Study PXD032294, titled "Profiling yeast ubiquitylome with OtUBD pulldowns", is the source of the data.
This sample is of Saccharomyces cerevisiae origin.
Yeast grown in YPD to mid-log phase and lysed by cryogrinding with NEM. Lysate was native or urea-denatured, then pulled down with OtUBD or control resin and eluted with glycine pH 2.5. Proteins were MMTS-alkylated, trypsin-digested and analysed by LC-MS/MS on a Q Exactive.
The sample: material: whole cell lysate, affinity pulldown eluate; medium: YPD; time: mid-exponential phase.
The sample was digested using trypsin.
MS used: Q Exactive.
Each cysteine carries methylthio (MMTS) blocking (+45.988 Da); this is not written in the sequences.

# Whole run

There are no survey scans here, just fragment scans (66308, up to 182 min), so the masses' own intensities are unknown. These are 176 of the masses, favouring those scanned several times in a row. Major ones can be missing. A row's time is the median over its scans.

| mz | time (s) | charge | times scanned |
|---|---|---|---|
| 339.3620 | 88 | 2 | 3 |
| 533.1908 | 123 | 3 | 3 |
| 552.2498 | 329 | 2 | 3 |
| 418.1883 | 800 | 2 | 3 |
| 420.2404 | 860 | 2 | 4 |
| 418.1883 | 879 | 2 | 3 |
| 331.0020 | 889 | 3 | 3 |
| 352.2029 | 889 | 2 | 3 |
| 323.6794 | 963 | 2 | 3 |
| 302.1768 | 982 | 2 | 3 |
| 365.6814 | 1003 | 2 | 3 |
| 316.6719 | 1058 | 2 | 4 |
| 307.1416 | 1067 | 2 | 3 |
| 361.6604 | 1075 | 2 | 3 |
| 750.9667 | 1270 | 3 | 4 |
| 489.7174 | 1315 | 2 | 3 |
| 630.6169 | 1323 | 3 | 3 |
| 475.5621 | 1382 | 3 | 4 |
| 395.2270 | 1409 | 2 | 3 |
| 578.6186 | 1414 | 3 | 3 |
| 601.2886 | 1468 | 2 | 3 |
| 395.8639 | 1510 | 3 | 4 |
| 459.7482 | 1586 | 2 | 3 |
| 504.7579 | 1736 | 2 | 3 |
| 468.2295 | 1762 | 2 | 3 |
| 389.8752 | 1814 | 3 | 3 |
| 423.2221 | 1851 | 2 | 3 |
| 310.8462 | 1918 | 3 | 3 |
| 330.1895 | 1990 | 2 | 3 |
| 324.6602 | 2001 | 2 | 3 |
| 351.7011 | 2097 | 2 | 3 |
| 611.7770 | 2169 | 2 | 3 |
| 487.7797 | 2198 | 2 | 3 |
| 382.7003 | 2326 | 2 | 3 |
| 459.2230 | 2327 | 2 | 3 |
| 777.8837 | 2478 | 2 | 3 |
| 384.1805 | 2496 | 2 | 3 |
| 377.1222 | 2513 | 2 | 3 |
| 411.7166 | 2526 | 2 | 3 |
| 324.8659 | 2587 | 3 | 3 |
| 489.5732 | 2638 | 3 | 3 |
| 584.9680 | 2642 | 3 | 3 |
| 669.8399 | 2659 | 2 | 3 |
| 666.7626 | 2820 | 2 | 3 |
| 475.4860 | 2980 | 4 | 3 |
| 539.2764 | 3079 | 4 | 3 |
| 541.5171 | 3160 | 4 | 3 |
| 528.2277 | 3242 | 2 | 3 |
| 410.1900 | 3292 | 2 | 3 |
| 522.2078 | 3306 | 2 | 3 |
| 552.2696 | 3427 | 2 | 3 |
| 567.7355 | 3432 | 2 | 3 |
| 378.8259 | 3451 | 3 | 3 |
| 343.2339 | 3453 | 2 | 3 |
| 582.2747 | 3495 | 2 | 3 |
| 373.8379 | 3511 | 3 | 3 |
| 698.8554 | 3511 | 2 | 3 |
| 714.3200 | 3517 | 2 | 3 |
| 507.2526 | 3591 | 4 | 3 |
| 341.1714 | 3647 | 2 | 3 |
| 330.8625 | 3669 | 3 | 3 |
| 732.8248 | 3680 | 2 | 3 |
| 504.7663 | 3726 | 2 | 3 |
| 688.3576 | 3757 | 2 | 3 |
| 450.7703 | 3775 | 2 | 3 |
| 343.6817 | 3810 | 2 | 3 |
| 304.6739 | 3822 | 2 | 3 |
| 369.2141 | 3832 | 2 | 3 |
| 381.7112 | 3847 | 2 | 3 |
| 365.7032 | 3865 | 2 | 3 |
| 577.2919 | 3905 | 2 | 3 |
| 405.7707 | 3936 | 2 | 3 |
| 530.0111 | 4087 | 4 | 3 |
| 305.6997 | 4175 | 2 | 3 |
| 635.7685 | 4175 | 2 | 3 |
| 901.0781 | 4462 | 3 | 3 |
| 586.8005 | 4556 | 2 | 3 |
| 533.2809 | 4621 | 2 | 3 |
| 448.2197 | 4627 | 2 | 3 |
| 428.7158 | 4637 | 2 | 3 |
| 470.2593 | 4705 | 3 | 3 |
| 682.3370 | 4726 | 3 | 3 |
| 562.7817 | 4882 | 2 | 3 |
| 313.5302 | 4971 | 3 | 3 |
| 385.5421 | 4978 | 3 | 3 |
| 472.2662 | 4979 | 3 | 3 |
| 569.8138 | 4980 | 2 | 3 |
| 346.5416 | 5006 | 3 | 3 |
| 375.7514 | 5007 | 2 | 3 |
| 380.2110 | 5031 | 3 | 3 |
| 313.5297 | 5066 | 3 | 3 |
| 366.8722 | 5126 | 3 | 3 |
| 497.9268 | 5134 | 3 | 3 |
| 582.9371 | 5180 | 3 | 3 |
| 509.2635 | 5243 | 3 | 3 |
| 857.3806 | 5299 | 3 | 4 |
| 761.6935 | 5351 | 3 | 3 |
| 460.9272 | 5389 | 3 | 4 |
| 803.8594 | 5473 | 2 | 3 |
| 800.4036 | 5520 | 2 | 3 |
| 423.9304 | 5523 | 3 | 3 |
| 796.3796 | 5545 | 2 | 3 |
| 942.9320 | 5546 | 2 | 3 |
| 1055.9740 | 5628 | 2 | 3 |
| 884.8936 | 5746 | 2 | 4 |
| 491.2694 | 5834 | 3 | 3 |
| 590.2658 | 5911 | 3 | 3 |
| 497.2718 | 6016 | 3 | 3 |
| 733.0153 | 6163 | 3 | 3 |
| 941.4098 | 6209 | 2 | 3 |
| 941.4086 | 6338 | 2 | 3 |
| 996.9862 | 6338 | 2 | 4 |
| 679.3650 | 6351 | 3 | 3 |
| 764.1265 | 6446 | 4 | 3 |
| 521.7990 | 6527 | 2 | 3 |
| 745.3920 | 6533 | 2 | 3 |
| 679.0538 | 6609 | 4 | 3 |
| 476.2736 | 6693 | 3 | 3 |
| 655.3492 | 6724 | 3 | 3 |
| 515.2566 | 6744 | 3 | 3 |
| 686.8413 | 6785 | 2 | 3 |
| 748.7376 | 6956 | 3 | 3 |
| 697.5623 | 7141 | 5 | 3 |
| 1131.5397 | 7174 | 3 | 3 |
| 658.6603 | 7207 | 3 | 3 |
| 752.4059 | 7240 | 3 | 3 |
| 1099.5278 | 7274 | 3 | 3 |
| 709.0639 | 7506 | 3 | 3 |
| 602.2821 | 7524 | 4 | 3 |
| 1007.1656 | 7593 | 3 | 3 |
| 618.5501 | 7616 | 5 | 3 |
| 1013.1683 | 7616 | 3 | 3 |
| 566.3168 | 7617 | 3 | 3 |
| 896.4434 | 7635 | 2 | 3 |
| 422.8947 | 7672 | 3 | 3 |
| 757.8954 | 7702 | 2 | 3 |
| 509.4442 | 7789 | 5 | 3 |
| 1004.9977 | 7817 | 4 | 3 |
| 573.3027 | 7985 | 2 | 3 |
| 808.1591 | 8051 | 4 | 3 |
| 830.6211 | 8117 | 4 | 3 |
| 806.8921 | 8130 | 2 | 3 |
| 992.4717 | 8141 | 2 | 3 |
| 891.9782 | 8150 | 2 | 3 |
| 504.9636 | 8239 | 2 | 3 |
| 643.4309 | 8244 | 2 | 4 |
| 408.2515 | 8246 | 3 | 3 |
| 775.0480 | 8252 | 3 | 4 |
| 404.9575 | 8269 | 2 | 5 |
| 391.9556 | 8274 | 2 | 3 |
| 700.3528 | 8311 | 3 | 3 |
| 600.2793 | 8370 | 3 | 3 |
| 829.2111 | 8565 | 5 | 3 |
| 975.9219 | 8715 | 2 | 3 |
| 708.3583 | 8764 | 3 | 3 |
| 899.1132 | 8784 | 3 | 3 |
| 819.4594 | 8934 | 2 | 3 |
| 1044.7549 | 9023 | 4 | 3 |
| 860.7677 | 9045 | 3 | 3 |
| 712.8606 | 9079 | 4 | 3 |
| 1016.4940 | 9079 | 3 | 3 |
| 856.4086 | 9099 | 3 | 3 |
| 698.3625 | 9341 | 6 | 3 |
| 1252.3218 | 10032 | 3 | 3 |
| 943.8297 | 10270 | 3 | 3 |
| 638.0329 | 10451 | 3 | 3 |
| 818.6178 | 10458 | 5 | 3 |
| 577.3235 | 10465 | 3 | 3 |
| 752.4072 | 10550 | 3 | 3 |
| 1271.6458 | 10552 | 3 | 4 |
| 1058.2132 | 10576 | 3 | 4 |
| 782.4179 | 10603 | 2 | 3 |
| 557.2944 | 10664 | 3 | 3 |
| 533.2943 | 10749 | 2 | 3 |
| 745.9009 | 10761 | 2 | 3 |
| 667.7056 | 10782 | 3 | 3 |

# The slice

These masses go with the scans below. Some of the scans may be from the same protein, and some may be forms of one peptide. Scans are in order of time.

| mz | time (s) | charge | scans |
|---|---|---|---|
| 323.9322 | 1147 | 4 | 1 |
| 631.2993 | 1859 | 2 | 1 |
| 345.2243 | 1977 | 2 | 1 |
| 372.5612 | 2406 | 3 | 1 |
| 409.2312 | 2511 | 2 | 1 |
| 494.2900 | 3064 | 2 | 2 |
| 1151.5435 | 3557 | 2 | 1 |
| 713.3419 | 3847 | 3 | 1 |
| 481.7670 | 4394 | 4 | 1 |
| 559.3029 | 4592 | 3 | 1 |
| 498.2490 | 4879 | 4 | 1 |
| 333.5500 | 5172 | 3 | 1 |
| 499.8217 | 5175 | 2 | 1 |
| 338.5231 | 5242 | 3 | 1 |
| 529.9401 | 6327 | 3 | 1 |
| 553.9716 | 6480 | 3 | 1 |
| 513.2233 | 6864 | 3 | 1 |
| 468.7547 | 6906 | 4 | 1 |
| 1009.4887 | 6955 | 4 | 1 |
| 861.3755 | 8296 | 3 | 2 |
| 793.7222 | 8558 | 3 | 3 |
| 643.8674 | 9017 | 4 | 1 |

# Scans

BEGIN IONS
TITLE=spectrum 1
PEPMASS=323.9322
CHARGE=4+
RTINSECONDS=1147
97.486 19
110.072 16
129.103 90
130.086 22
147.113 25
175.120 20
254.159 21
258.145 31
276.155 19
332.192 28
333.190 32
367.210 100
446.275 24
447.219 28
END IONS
Assignment: RPVKHDIDGQK (almost certain)
Peak identities:
367.21 b6++
129.10 y1-H2O
258.15 y2-NH3
447.22 y4
332.19 y3
147.11 y1
130.09 y1-NH3
254.16 b2
110.07 H immonium

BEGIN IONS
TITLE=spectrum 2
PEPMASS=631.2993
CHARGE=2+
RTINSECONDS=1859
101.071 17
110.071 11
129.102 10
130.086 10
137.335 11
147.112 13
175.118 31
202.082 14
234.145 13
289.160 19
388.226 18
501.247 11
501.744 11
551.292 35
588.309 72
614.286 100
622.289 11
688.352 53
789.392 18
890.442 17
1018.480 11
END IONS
Assignment: ENQTTHYVGGR (almost certain)
Peak identities:
688.35 y6
551.29 y5
175.12 y1
289.16 y3
789.39 y7
388.23 y4
101.07 Q immonium
890.44 y8
1018.48 y9
110.07 H immonium
501.25 y9-NH3++
622.29 p-H2O++

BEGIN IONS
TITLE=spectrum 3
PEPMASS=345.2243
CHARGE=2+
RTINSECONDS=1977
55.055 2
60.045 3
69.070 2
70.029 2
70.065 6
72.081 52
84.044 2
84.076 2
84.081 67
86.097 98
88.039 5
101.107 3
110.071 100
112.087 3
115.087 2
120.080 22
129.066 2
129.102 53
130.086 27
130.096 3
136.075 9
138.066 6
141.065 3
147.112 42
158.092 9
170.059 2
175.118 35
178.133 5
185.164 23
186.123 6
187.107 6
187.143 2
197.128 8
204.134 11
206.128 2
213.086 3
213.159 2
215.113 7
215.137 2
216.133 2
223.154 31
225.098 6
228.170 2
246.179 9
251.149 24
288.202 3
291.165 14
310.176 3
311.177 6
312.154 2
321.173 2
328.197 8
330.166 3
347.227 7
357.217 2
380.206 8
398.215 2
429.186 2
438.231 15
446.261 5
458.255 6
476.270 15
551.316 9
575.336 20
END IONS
Assignment: unknown

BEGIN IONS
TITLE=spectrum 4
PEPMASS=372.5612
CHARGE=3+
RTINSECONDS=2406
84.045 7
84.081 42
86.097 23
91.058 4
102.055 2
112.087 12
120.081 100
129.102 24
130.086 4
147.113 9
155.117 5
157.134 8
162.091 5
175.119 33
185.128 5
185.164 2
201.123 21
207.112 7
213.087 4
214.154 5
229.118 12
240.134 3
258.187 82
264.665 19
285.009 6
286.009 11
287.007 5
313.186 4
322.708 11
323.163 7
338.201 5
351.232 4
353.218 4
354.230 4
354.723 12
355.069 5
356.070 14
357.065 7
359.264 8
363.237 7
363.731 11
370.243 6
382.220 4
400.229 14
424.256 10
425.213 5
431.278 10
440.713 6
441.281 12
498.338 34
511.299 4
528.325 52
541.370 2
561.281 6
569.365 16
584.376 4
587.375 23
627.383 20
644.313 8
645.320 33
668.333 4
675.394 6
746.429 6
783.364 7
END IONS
Assignment: KQIAFPQRK (almost certain)
Peak identities:
120.08 b2-H2O++
528.33 y4
84.08 K-NH3 immonium
129.10 y1-H2O
86.10 L/I immonium
264.67 y4++
441.28 b4
112.09 R-NH3 immonium
424.26 b4-NH3
147.11 y1
84.05 Q-NH3 immonium
746.43 y6
370.24 b3
675.39 y5
338.20 y5++
353.22 b3-NH3
511.30 y4-NH3
382.22 PQR internal
313.19 QIA internal
130.09 y1-NH3
240.13 b2-NH3

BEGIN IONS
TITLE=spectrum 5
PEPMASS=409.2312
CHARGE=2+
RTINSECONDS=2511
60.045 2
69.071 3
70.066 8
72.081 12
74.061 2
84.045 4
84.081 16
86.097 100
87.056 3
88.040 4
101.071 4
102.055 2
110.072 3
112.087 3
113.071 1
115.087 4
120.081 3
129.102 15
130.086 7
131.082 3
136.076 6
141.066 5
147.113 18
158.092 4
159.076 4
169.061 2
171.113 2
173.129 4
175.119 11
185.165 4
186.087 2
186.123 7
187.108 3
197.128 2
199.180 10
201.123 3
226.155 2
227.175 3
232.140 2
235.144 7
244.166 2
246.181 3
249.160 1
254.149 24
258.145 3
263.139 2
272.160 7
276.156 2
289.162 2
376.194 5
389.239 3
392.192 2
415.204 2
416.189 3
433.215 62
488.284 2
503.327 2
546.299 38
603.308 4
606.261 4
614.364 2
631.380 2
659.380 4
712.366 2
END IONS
Assignment: ASIIGSGGR (almost certain)
Peak identities:
86.10 L/I immonium
433.22 y5
546.30 y6
254.15 b3-H2O
175.12 y1
199.18 II-CO internal
272.16 b3
376.19 y4
141.07 b2-H2O
173.13 SI-CO internal
158.09 y1-NH3
159.08 b2
659.38 y7
201.12 SI internal
131.08 a2
112.09 R-NH3 immonium
416.19 y5-NH3
258.15 IGS internal
227.18 II internal
289.16 y3
415.20 y5-H2O
60.05 S immonium
232.14 y2
171.11 IG internal
244.17 a3

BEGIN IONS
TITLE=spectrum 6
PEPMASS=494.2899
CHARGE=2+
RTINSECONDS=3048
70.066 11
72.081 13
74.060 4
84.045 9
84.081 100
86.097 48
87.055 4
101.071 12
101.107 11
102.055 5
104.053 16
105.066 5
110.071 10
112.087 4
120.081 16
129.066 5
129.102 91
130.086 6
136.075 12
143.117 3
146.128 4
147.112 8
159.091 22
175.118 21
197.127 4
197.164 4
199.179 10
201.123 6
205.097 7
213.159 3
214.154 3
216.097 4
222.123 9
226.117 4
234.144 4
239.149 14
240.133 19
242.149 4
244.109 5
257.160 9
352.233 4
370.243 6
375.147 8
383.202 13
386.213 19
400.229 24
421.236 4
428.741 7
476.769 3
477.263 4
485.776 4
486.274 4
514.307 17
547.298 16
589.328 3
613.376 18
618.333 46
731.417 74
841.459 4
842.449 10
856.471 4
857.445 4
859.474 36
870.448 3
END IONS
Relative to scan 4, this peptide measures about 128.10 Da lighter. Recurring here: that scan's b3. Moved by the same mass: scan 4's y4 to 400.23 (y3 here), y5 to 547.30 (y4 here), y6 to 618.33 (y5 here).
Assignment: KQIAFPQR (almost certain)
Peak identities:
84.08 K-NH3 immonium
731.42 y6
86.10 L/I immonium
618.33 y5
859.47 y7
400.23 y3
175.12 y1
240.13 b2-NH3
547.30 y4
120.08 F immonium
239.15 b2-H2O
383.20 y3-NH3
101.07 Q immonium
101.11 a1
70.07 P immonium
842.45 y7-NH3
84.05 Q-NH3 immonium
257.16 b2
370.24 b3
242.15 QI internal
352.23 b3-H2O
226.12 PQ internal
486.27 p-NH3++ isotope
112.09 R-NH3 immonium
485.78 p-NH3++
214.15 QI-CO internal

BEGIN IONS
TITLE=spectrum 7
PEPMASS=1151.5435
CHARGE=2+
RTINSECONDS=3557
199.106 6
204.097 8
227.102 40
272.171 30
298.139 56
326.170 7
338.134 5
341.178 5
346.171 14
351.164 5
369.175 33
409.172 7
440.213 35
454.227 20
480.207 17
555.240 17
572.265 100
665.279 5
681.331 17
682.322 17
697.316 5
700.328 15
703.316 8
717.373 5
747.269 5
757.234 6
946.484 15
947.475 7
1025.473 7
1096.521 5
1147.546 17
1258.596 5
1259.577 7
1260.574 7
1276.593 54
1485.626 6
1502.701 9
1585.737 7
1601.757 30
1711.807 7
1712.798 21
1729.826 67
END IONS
Assignment: no reliable match

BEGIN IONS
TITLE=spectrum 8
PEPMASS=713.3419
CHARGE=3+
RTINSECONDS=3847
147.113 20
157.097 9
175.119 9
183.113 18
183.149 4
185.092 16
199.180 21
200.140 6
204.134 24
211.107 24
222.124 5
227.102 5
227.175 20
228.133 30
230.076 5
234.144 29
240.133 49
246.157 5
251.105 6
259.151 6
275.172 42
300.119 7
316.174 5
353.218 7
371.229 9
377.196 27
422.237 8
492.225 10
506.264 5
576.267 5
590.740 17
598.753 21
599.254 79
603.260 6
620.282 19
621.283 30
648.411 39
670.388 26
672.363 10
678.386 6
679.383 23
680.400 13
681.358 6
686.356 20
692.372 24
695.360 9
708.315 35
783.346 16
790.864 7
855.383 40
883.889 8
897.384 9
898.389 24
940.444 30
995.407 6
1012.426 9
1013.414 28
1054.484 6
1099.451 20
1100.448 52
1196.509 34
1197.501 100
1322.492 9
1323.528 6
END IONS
Assignment: EKIADDRDEPIFSGNSESK with an M+1 precursor (highly likely)
Peak identities:
240.13 b2-H2O
855.38 y8
708.32 y7
621.28 y6
940.44 y17++
234.14 y2
147.11 y1
371.23 b3
883.89 y16++
353.22 b3-H2O
790.86 y14++
1054.48 b9-H2O
576.27 b10-H2O++

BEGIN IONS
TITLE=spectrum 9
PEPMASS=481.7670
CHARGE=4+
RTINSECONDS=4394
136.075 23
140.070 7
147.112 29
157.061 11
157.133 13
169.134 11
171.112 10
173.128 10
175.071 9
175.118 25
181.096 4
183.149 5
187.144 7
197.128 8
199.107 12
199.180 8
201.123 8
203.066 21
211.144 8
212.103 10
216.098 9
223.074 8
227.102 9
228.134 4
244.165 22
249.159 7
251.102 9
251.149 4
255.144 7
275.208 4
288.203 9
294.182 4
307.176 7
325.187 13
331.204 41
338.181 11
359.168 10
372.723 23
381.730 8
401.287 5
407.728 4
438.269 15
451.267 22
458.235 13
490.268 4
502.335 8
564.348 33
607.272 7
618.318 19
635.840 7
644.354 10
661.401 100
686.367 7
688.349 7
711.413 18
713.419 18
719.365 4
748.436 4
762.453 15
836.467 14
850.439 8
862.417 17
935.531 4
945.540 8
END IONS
Assignment: QTLLPTTSHSQDINLKK (highly likely)
Peak identities:
147.11 y1
713.42 y6-NH3
438.27 b4-H2O
325.19 b3-H2O
212.10 b2-H2O
502.34 y4
945.54 y8
635.84 y11++
686.37 y12++
275.21 y2
490.27 b9++

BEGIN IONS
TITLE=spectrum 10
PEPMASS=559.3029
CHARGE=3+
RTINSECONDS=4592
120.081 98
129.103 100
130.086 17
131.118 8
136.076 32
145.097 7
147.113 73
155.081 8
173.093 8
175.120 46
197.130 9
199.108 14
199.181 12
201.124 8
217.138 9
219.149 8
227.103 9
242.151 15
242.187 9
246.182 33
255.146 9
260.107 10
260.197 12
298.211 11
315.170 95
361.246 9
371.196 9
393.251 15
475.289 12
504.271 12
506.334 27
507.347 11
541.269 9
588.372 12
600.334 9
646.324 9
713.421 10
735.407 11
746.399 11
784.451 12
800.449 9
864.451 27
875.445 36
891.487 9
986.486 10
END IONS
Assignment: IKTPETAAEM(+15.99)INTIK (almost certain)
Peak identities:
129.10 y1-H2O
147.11 y1
864.45 y7
130.09 y1-NH3
588.37 y5
260.20 y2
475.29 y4
735.41 y6
800.45 y7-CH4SO
242.19 b2
361.25 y3

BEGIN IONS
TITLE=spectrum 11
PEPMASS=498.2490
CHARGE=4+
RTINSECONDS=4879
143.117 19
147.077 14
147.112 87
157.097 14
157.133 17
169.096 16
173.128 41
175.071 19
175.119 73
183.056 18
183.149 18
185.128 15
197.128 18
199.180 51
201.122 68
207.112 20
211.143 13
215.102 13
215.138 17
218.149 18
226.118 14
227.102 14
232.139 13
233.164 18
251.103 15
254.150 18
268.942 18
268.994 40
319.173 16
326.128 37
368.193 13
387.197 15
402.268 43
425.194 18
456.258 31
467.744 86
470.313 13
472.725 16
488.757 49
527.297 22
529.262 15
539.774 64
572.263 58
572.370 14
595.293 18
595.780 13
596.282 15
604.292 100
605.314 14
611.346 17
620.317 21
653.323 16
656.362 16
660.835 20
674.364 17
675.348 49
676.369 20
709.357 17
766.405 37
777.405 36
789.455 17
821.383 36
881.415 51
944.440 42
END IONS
Assignment: MGHVFPLETRPYNQGSR with an M+1 precursor (almost certain)
Peak identities:
604.29 y10++
175.12 y1
539.77 y9++
572.26 b5
326.13 b3
821.38 y7
660.84 y11++
595.29 y10-H2O++
425.19 b4
709.36 y12++
319.17 y3
596.28 y10-NH3++ isotope
387.20 ETR internal
595.78 y10-NH3++

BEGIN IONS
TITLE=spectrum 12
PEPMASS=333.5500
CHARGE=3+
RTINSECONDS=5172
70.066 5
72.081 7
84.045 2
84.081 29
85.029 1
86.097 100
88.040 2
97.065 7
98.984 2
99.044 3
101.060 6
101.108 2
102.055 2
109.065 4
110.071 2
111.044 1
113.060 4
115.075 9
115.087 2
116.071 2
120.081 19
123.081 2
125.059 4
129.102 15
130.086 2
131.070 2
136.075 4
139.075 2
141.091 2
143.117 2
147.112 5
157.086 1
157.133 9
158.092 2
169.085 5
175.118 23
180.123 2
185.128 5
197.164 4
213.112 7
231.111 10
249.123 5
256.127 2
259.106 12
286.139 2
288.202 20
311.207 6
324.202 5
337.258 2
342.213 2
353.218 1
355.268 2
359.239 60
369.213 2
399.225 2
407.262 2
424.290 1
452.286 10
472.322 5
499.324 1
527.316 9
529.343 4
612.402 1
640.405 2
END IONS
Assignment: KILNEIIR (more likely than not)
Peak identities:
86.10 L/I immonium
84.08 K-NH3 immonium
175.12 y1
288.20 y2
452.29 b4-NH3
84.05 E-H2O immonium
158.09 y1-NH3
355.27 b3
101.11 a1
337.26 b3-H2O
102.06 E immonium

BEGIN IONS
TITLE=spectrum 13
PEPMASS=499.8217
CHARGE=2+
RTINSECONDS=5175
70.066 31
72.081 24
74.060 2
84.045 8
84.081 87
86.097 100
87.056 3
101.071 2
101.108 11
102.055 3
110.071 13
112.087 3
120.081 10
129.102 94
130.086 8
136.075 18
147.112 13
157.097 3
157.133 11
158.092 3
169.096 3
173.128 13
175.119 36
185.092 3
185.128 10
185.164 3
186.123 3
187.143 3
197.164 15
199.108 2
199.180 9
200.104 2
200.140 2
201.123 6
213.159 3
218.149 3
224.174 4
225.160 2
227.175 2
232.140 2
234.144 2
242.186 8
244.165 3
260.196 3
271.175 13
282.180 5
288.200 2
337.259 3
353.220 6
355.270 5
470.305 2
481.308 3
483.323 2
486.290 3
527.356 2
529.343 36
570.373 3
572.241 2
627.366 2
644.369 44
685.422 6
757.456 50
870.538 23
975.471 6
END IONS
Assignment: KILNEIIR (almost certain)
Peak identities:
86.10 L/I immonium
84.08 K-NH3 immonium
757.46 y6
644.37 y5
175.12 y1
870.54 y7
271.18 y2-NH3
101.11 a1
242.19 b2
84.05 E-H2O immonium
355.27 b3
224.17 b2-H2O
158.09 y1-NH3
102.06 E immonium
337.26 b3-H2O
87.06 N immonium
112.09 R-NH3 immonium
288.20 y2
225.16 b2-NH3

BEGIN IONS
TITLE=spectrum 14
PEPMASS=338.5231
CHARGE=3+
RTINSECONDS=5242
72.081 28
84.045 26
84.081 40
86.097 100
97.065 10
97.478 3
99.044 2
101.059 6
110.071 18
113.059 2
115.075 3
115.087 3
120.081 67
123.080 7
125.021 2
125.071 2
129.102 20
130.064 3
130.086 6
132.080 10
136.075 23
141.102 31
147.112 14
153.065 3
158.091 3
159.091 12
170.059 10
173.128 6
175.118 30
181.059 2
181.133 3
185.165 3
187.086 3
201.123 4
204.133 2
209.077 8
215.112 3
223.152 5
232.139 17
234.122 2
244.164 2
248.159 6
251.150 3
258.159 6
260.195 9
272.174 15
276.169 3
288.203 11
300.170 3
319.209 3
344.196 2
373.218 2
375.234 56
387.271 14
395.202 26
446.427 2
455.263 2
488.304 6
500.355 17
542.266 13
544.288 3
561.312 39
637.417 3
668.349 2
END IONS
Assignment: KFPVFYGR (almost certain)
Peak identities:
120.08 F immonium
84.08 K-NH3 immonium
175.12 y1
72.08 V immonium
395.20 y3
136.08 Y immonium
232.14 y2
542.27 y4
258.16 b2-H2O
158.09 y1-NH3
215.11 y2-NH3
276.17 b2
455.26 b4-NH3
373.22 b3
344.20 FPV internal

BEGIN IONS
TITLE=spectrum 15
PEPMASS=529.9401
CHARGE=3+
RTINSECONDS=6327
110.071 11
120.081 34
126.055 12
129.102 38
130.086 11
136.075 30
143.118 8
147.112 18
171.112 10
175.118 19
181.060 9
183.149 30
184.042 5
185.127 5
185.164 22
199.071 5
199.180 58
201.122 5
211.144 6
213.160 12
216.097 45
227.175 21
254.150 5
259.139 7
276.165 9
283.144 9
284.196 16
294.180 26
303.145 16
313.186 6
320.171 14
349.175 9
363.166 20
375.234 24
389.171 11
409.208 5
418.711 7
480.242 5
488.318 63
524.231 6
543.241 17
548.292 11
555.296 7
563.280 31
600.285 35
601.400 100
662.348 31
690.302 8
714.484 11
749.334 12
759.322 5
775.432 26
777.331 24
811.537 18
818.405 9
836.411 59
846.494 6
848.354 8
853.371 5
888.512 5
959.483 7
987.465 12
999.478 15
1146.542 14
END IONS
Assignment: LLSQFYPSKDDFK (almost certain)
Peak identities:
836.41 y7
199.18 a2
129.10 y1-H2O
120.08 F immonium
136.08 Y immonium
294.18 y2
227.18 b2
363.17 SQF internal
147.11 y1
543.24 PSKDD internal
999.48 y8
1146.54 y9
130.09 y1-NH3
818.41 y7-H2O
418.71 y7++
313.19 PSK internal
524.23 y4
409.21 y3

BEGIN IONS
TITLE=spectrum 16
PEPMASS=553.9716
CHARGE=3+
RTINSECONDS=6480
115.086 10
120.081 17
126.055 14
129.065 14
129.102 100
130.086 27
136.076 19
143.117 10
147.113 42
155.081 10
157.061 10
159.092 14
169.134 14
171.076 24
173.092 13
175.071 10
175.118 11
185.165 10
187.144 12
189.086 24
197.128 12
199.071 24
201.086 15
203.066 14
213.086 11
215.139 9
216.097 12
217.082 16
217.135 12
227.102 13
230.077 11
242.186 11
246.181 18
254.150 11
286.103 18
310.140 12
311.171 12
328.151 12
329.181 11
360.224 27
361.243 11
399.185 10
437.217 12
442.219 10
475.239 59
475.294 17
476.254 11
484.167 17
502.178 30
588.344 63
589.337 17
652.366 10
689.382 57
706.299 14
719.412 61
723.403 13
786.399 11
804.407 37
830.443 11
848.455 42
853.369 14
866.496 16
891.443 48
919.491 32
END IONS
Against scan 10, this peptide measures about 15.99 Da lighter. Recurring here: scan 10's b2, y1 and y3. Shifted by that mass: scan 10's y6 to 719.41, y7 to 848.46.
Assignment: IKTPETAAEMINTIK (almost certain)
Peak identities:
129.10 y1-H2O
719.41 y6
848.46 y7
147.11 y1
919.49 y8
130.09 y1-NH3
723.40 b7-H2O
311.17 INT-H2O internal
328.15 TPE internal
310.14 TPE-H2O internal
242.19 b2
361.24 y3
830.44 y7-H2O
329.18 INT internal
399.19 PETA internal
652.37 b6-H2O

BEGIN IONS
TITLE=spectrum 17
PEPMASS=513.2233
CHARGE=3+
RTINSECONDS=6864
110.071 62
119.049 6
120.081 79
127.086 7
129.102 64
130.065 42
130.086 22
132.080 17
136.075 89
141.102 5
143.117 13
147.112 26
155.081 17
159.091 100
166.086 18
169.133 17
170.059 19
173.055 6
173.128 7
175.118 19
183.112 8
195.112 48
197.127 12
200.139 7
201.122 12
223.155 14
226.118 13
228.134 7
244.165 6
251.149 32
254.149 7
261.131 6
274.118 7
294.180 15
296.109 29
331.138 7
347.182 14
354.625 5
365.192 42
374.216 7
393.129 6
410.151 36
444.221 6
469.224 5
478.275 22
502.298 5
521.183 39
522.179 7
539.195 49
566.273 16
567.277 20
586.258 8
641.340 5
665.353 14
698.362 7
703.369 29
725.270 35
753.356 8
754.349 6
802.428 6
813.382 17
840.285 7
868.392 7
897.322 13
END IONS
Assignment: NLHLYGDWENCK (almost certain)
Peak identities:
159.09 W immonium
136.08 Y immonium
129.10 y1-H2O
110.07 H immonium
539.20 y4
365.19 b3
521.18 y4-H2O
410.15 y3
725.27 y5
251.15 LH internal
296.11 y2
147.11 y1
478.28 b4
130.09 y1-NH3
813.38 b7
223.16 LH-CO internal
347.18 b3-H2O
897.32 y7
228.13 b2
522.18 y8-NH3++
200.14 a2
698.36 b6
393.13 y3-NH3
173.06 GD internal
641.34 b5
354.63 y5-NH3++

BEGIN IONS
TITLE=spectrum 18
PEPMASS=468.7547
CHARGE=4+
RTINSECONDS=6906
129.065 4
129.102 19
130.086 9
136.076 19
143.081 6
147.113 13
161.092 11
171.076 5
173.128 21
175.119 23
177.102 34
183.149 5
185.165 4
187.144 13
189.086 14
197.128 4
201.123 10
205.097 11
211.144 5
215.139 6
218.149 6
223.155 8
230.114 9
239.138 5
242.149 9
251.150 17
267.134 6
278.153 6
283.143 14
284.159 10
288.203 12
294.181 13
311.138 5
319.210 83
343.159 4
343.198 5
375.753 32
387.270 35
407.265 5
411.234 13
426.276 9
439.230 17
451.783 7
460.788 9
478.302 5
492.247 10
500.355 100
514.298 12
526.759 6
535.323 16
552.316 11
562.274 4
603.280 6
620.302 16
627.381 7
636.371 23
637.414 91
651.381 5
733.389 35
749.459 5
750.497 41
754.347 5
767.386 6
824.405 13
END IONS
Assignment: GKHDTAGSIGAGALTGALFK (highly likely)
Peak identities:
636.37 y6
129.10 y1-H2O
535.32 y5
294.18 y2
147.11 y1
130.09 y1-NH3
526.76 b12++
407.27 y3
749.46 y7
754.35 b8
478.30 y4
562.27 b13++

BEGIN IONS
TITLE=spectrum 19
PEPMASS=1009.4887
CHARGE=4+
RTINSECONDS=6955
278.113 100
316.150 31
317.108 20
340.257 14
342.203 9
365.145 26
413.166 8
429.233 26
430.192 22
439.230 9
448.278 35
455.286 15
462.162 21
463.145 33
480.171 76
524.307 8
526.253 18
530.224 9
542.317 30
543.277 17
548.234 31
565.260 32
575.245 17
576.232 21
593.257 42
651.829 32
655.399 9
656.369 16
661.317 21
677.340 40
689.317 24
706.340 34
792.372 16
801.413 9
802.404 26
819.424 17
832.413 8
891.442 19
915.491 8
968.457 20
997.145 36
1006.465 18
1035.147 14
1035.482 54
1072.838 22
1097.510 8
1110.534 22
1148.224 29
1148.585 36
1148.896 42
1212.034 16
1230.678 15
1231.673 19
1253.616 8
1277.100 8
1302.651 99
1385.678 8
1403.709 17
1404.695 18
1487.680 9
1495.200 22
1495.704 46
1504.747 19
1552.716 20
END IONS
Assignment: YNSDILLINPNLNKNDEEGSESATTPAKDVDNDTLSK (almost certain)
Peak identities:
278.11 b2
1302.65 y12
480.17 b4
1495.70 y28++ isotope
593.26 b5
677.34 y6
997.15 y28+++
448.28 y4
706.34 b6
463.15 b4-NH3
565.26 a5
651.83 y12++
316.15 SDI internal
1148.22 y32+++
365.15 b3
429.23 SDIL internal
802.40 b7-NH3
689.32 b6-NH3
1072.84 y30+++
1495.20 y28++
1110.53 y31+++
430.19 NSDI internal
462.16 b4-H2O
576.23 b5-NH3
968.46 y19++
317.11 NSD internal
891.44 y8
1504.75 y14
1006.47 y9
819.42 b7
575.25 b5-H2O
1403.71 y13
792.37 y7
1212.03 y23++
455.29 DILL internal
1035.15 y29+++
340.26 ILL internal
439.23 INPN internal
342.20 DIL internal
801.41 b7-H2O
915.49 b8-NH3
1097.51 y21++
1385.68 y13-H2O

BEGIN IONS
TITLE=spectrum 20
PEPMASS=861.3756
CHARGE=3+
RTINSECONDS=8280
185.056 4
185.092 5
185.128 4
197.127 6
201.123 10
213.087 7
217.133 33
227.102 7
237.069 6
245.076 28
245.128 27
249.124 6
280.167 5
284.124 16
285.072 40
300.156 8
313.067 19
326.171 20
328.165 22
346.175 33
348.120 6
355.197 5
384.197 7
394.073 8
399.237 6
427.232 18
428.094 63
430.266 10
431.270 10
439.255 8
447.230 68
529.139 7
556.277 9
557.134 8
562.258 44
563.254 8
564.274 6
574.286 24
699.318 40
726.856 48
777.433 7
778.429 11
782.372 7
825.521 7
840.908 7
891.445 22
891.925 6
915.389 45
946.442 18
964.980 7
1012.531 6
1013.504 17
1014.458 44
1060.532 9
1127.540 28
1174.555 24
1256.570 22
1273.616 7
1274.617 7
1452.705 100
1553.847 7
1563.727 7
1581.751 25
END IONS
Assignment: not identified

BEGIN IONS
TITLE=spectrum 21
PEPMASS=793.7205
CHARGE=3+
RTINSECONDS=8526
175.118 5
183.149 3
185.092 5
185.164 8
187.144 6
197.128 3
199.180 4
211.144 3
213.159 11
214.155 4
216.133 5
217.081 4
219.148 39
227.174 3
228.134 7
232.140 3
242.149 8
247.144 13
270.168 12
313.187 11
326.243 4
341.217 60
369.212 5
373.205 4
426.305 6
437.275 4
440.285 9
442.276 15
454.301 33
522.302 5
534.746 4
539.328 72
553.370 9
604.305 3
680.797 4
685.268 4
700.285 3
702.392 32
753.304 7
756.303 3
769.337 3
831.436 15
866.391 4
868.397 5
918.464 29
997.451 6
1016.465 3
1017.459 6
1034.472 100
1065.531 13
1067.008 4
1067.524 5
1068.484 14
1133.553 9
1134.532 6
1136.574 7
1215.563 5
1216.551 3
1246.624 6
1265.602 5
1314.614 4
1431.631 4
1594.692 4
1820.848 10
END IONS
Assignment: unknown

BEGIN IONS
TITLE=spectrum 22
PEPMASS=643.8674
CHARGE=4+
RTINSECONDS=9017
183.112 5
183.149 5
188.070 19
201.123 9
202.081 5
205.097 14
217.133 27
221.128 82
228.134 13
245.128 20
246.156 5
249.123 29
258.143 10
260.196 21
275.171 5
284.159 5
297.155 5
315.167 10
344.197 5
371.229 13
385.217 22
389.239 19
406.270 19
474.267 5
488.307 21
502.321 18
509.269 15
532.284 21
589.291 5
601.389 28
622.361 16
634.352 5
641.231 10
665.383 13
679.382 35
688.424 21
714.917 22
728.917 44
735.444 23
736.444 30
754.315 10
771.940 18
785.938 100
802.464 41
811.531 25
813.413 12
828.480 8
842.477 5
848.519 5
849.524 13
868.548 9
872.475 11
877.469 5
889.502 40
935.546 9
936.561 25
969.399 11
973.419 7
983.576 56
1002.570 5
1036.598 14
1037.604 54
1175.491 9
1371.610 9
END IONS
Assignment: RLDFLLSSRPTAVNLSNSLVEIK (almost certain)
Peak identities:
785.94 b14++
728.92 b13++
802.46 y7
889.50 y8
679.38 b12++
601.39 y5
385.22 b3
488.31 y4
688.42 y6
260.20 y2
532.28 b4
389.24 y3
371.23 y3-H2O
872.48 y8-NH3
315.17 NLS internal
297.16 NLS-H2O internal
842.48 b15++

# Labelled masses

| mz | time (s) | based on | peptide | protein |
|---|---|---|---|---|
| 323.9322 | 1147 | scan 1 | RPVKHDIDGQK | MCX1 |
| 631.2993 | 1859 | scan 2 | ENQTTHYVGGR | NNR1 |
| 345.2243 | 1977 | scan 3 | unlabelled | - |
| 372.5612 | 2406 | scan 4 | KQIAFPQRK | RPL35A |
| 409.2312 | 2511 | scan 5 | ASIIGSGGR | SCP160 |
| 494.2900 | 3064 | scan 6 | KQIAFPQR | RPL35A |
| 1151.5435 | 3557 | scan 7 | unlabelled | - |
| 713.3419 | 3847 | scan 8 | EKIADDRDEPIFSGNSESK with an M+1 precursor | MCX1 |
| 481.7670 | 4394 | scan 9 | QTLLPTTSHSQDINLKK | OCH1 |
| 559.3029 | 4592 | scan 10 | IKTPETAAEM(+15.99)INTIK | GCN3 |
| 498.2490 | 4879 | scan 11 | MGHVFPLETRPYNQGSR with an M+1 precursor | MRI1 |
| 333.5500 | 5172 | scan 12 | KILNEIIR (uncertain) | SCP160, if the peptide is right |
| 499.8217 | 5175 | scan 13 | KILNEIIR | SCP160 |
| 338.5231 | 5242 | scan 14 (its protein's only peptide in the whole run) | KFPVFYGR | EHT1 (rests on one peptide) |
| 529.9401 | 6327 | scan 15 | LLSQFYPSKDDFK | OCH1 |
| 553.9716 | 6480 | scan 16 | IKTPETAAEMINTIK | GCN3 |
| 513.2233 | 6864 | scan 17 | NLHLYGDWENCK | GCN3 |
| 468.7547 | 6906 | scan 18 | GKHDTAGSIGAGALTGALFK | TIM23 |
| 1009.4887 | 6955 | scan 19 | YNSDILLINPNLNKNDEEGSESATTPAKDVDNDTLSK | OCH1 |
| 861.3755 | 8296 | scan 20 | unlabelled | - |
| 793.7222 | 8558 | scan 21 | unlabelled | - |
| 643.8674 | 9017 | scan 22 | RLDFLLSSRPTAVNLSNSLVEIK | MRI1 |

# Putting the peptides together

- Scans 1 and 8: 2 peptides of ATP-dependent clpX-like chaperone, mitochondrial (MCX1, P38323). These scans cover residues 90-108 and 246-256 of its 520 residues.
- Scans 4 and 6: 2 peptides of Large ribosomal subunit protein uL29A (RPL35A, P0CX84). These scans cover residues 107-115 of its 120 residues.
- Scans 5 and 13: 2 peptides of Protein SCP160 (SCP160, P06105). These scans cover residues 190-198 and 1000-1007 of its 1222 residues. Scan 12 may belong here too.
- Scans 9, 15 and 19: 3 peptides of Initiation-specific alpha-1,6-mannosyltransferase (OCH1, P31755). These scans cover residues 37-66 and 362-398 of its 480 residues.
- Scans 10, 16 and 17: 2 peptides of Translation initiation factor eIF2B subunit alpha (GCN3, P14741). These scans cover residues 36-50 and 80-91 of its 305 residues.
- Scans 11 and 22: 2 peptides of Methylthioribose-1-phosphate isomerase (MRI1, Q06489). These scans cover residues 98-120 and 224-240 of its 411 residues.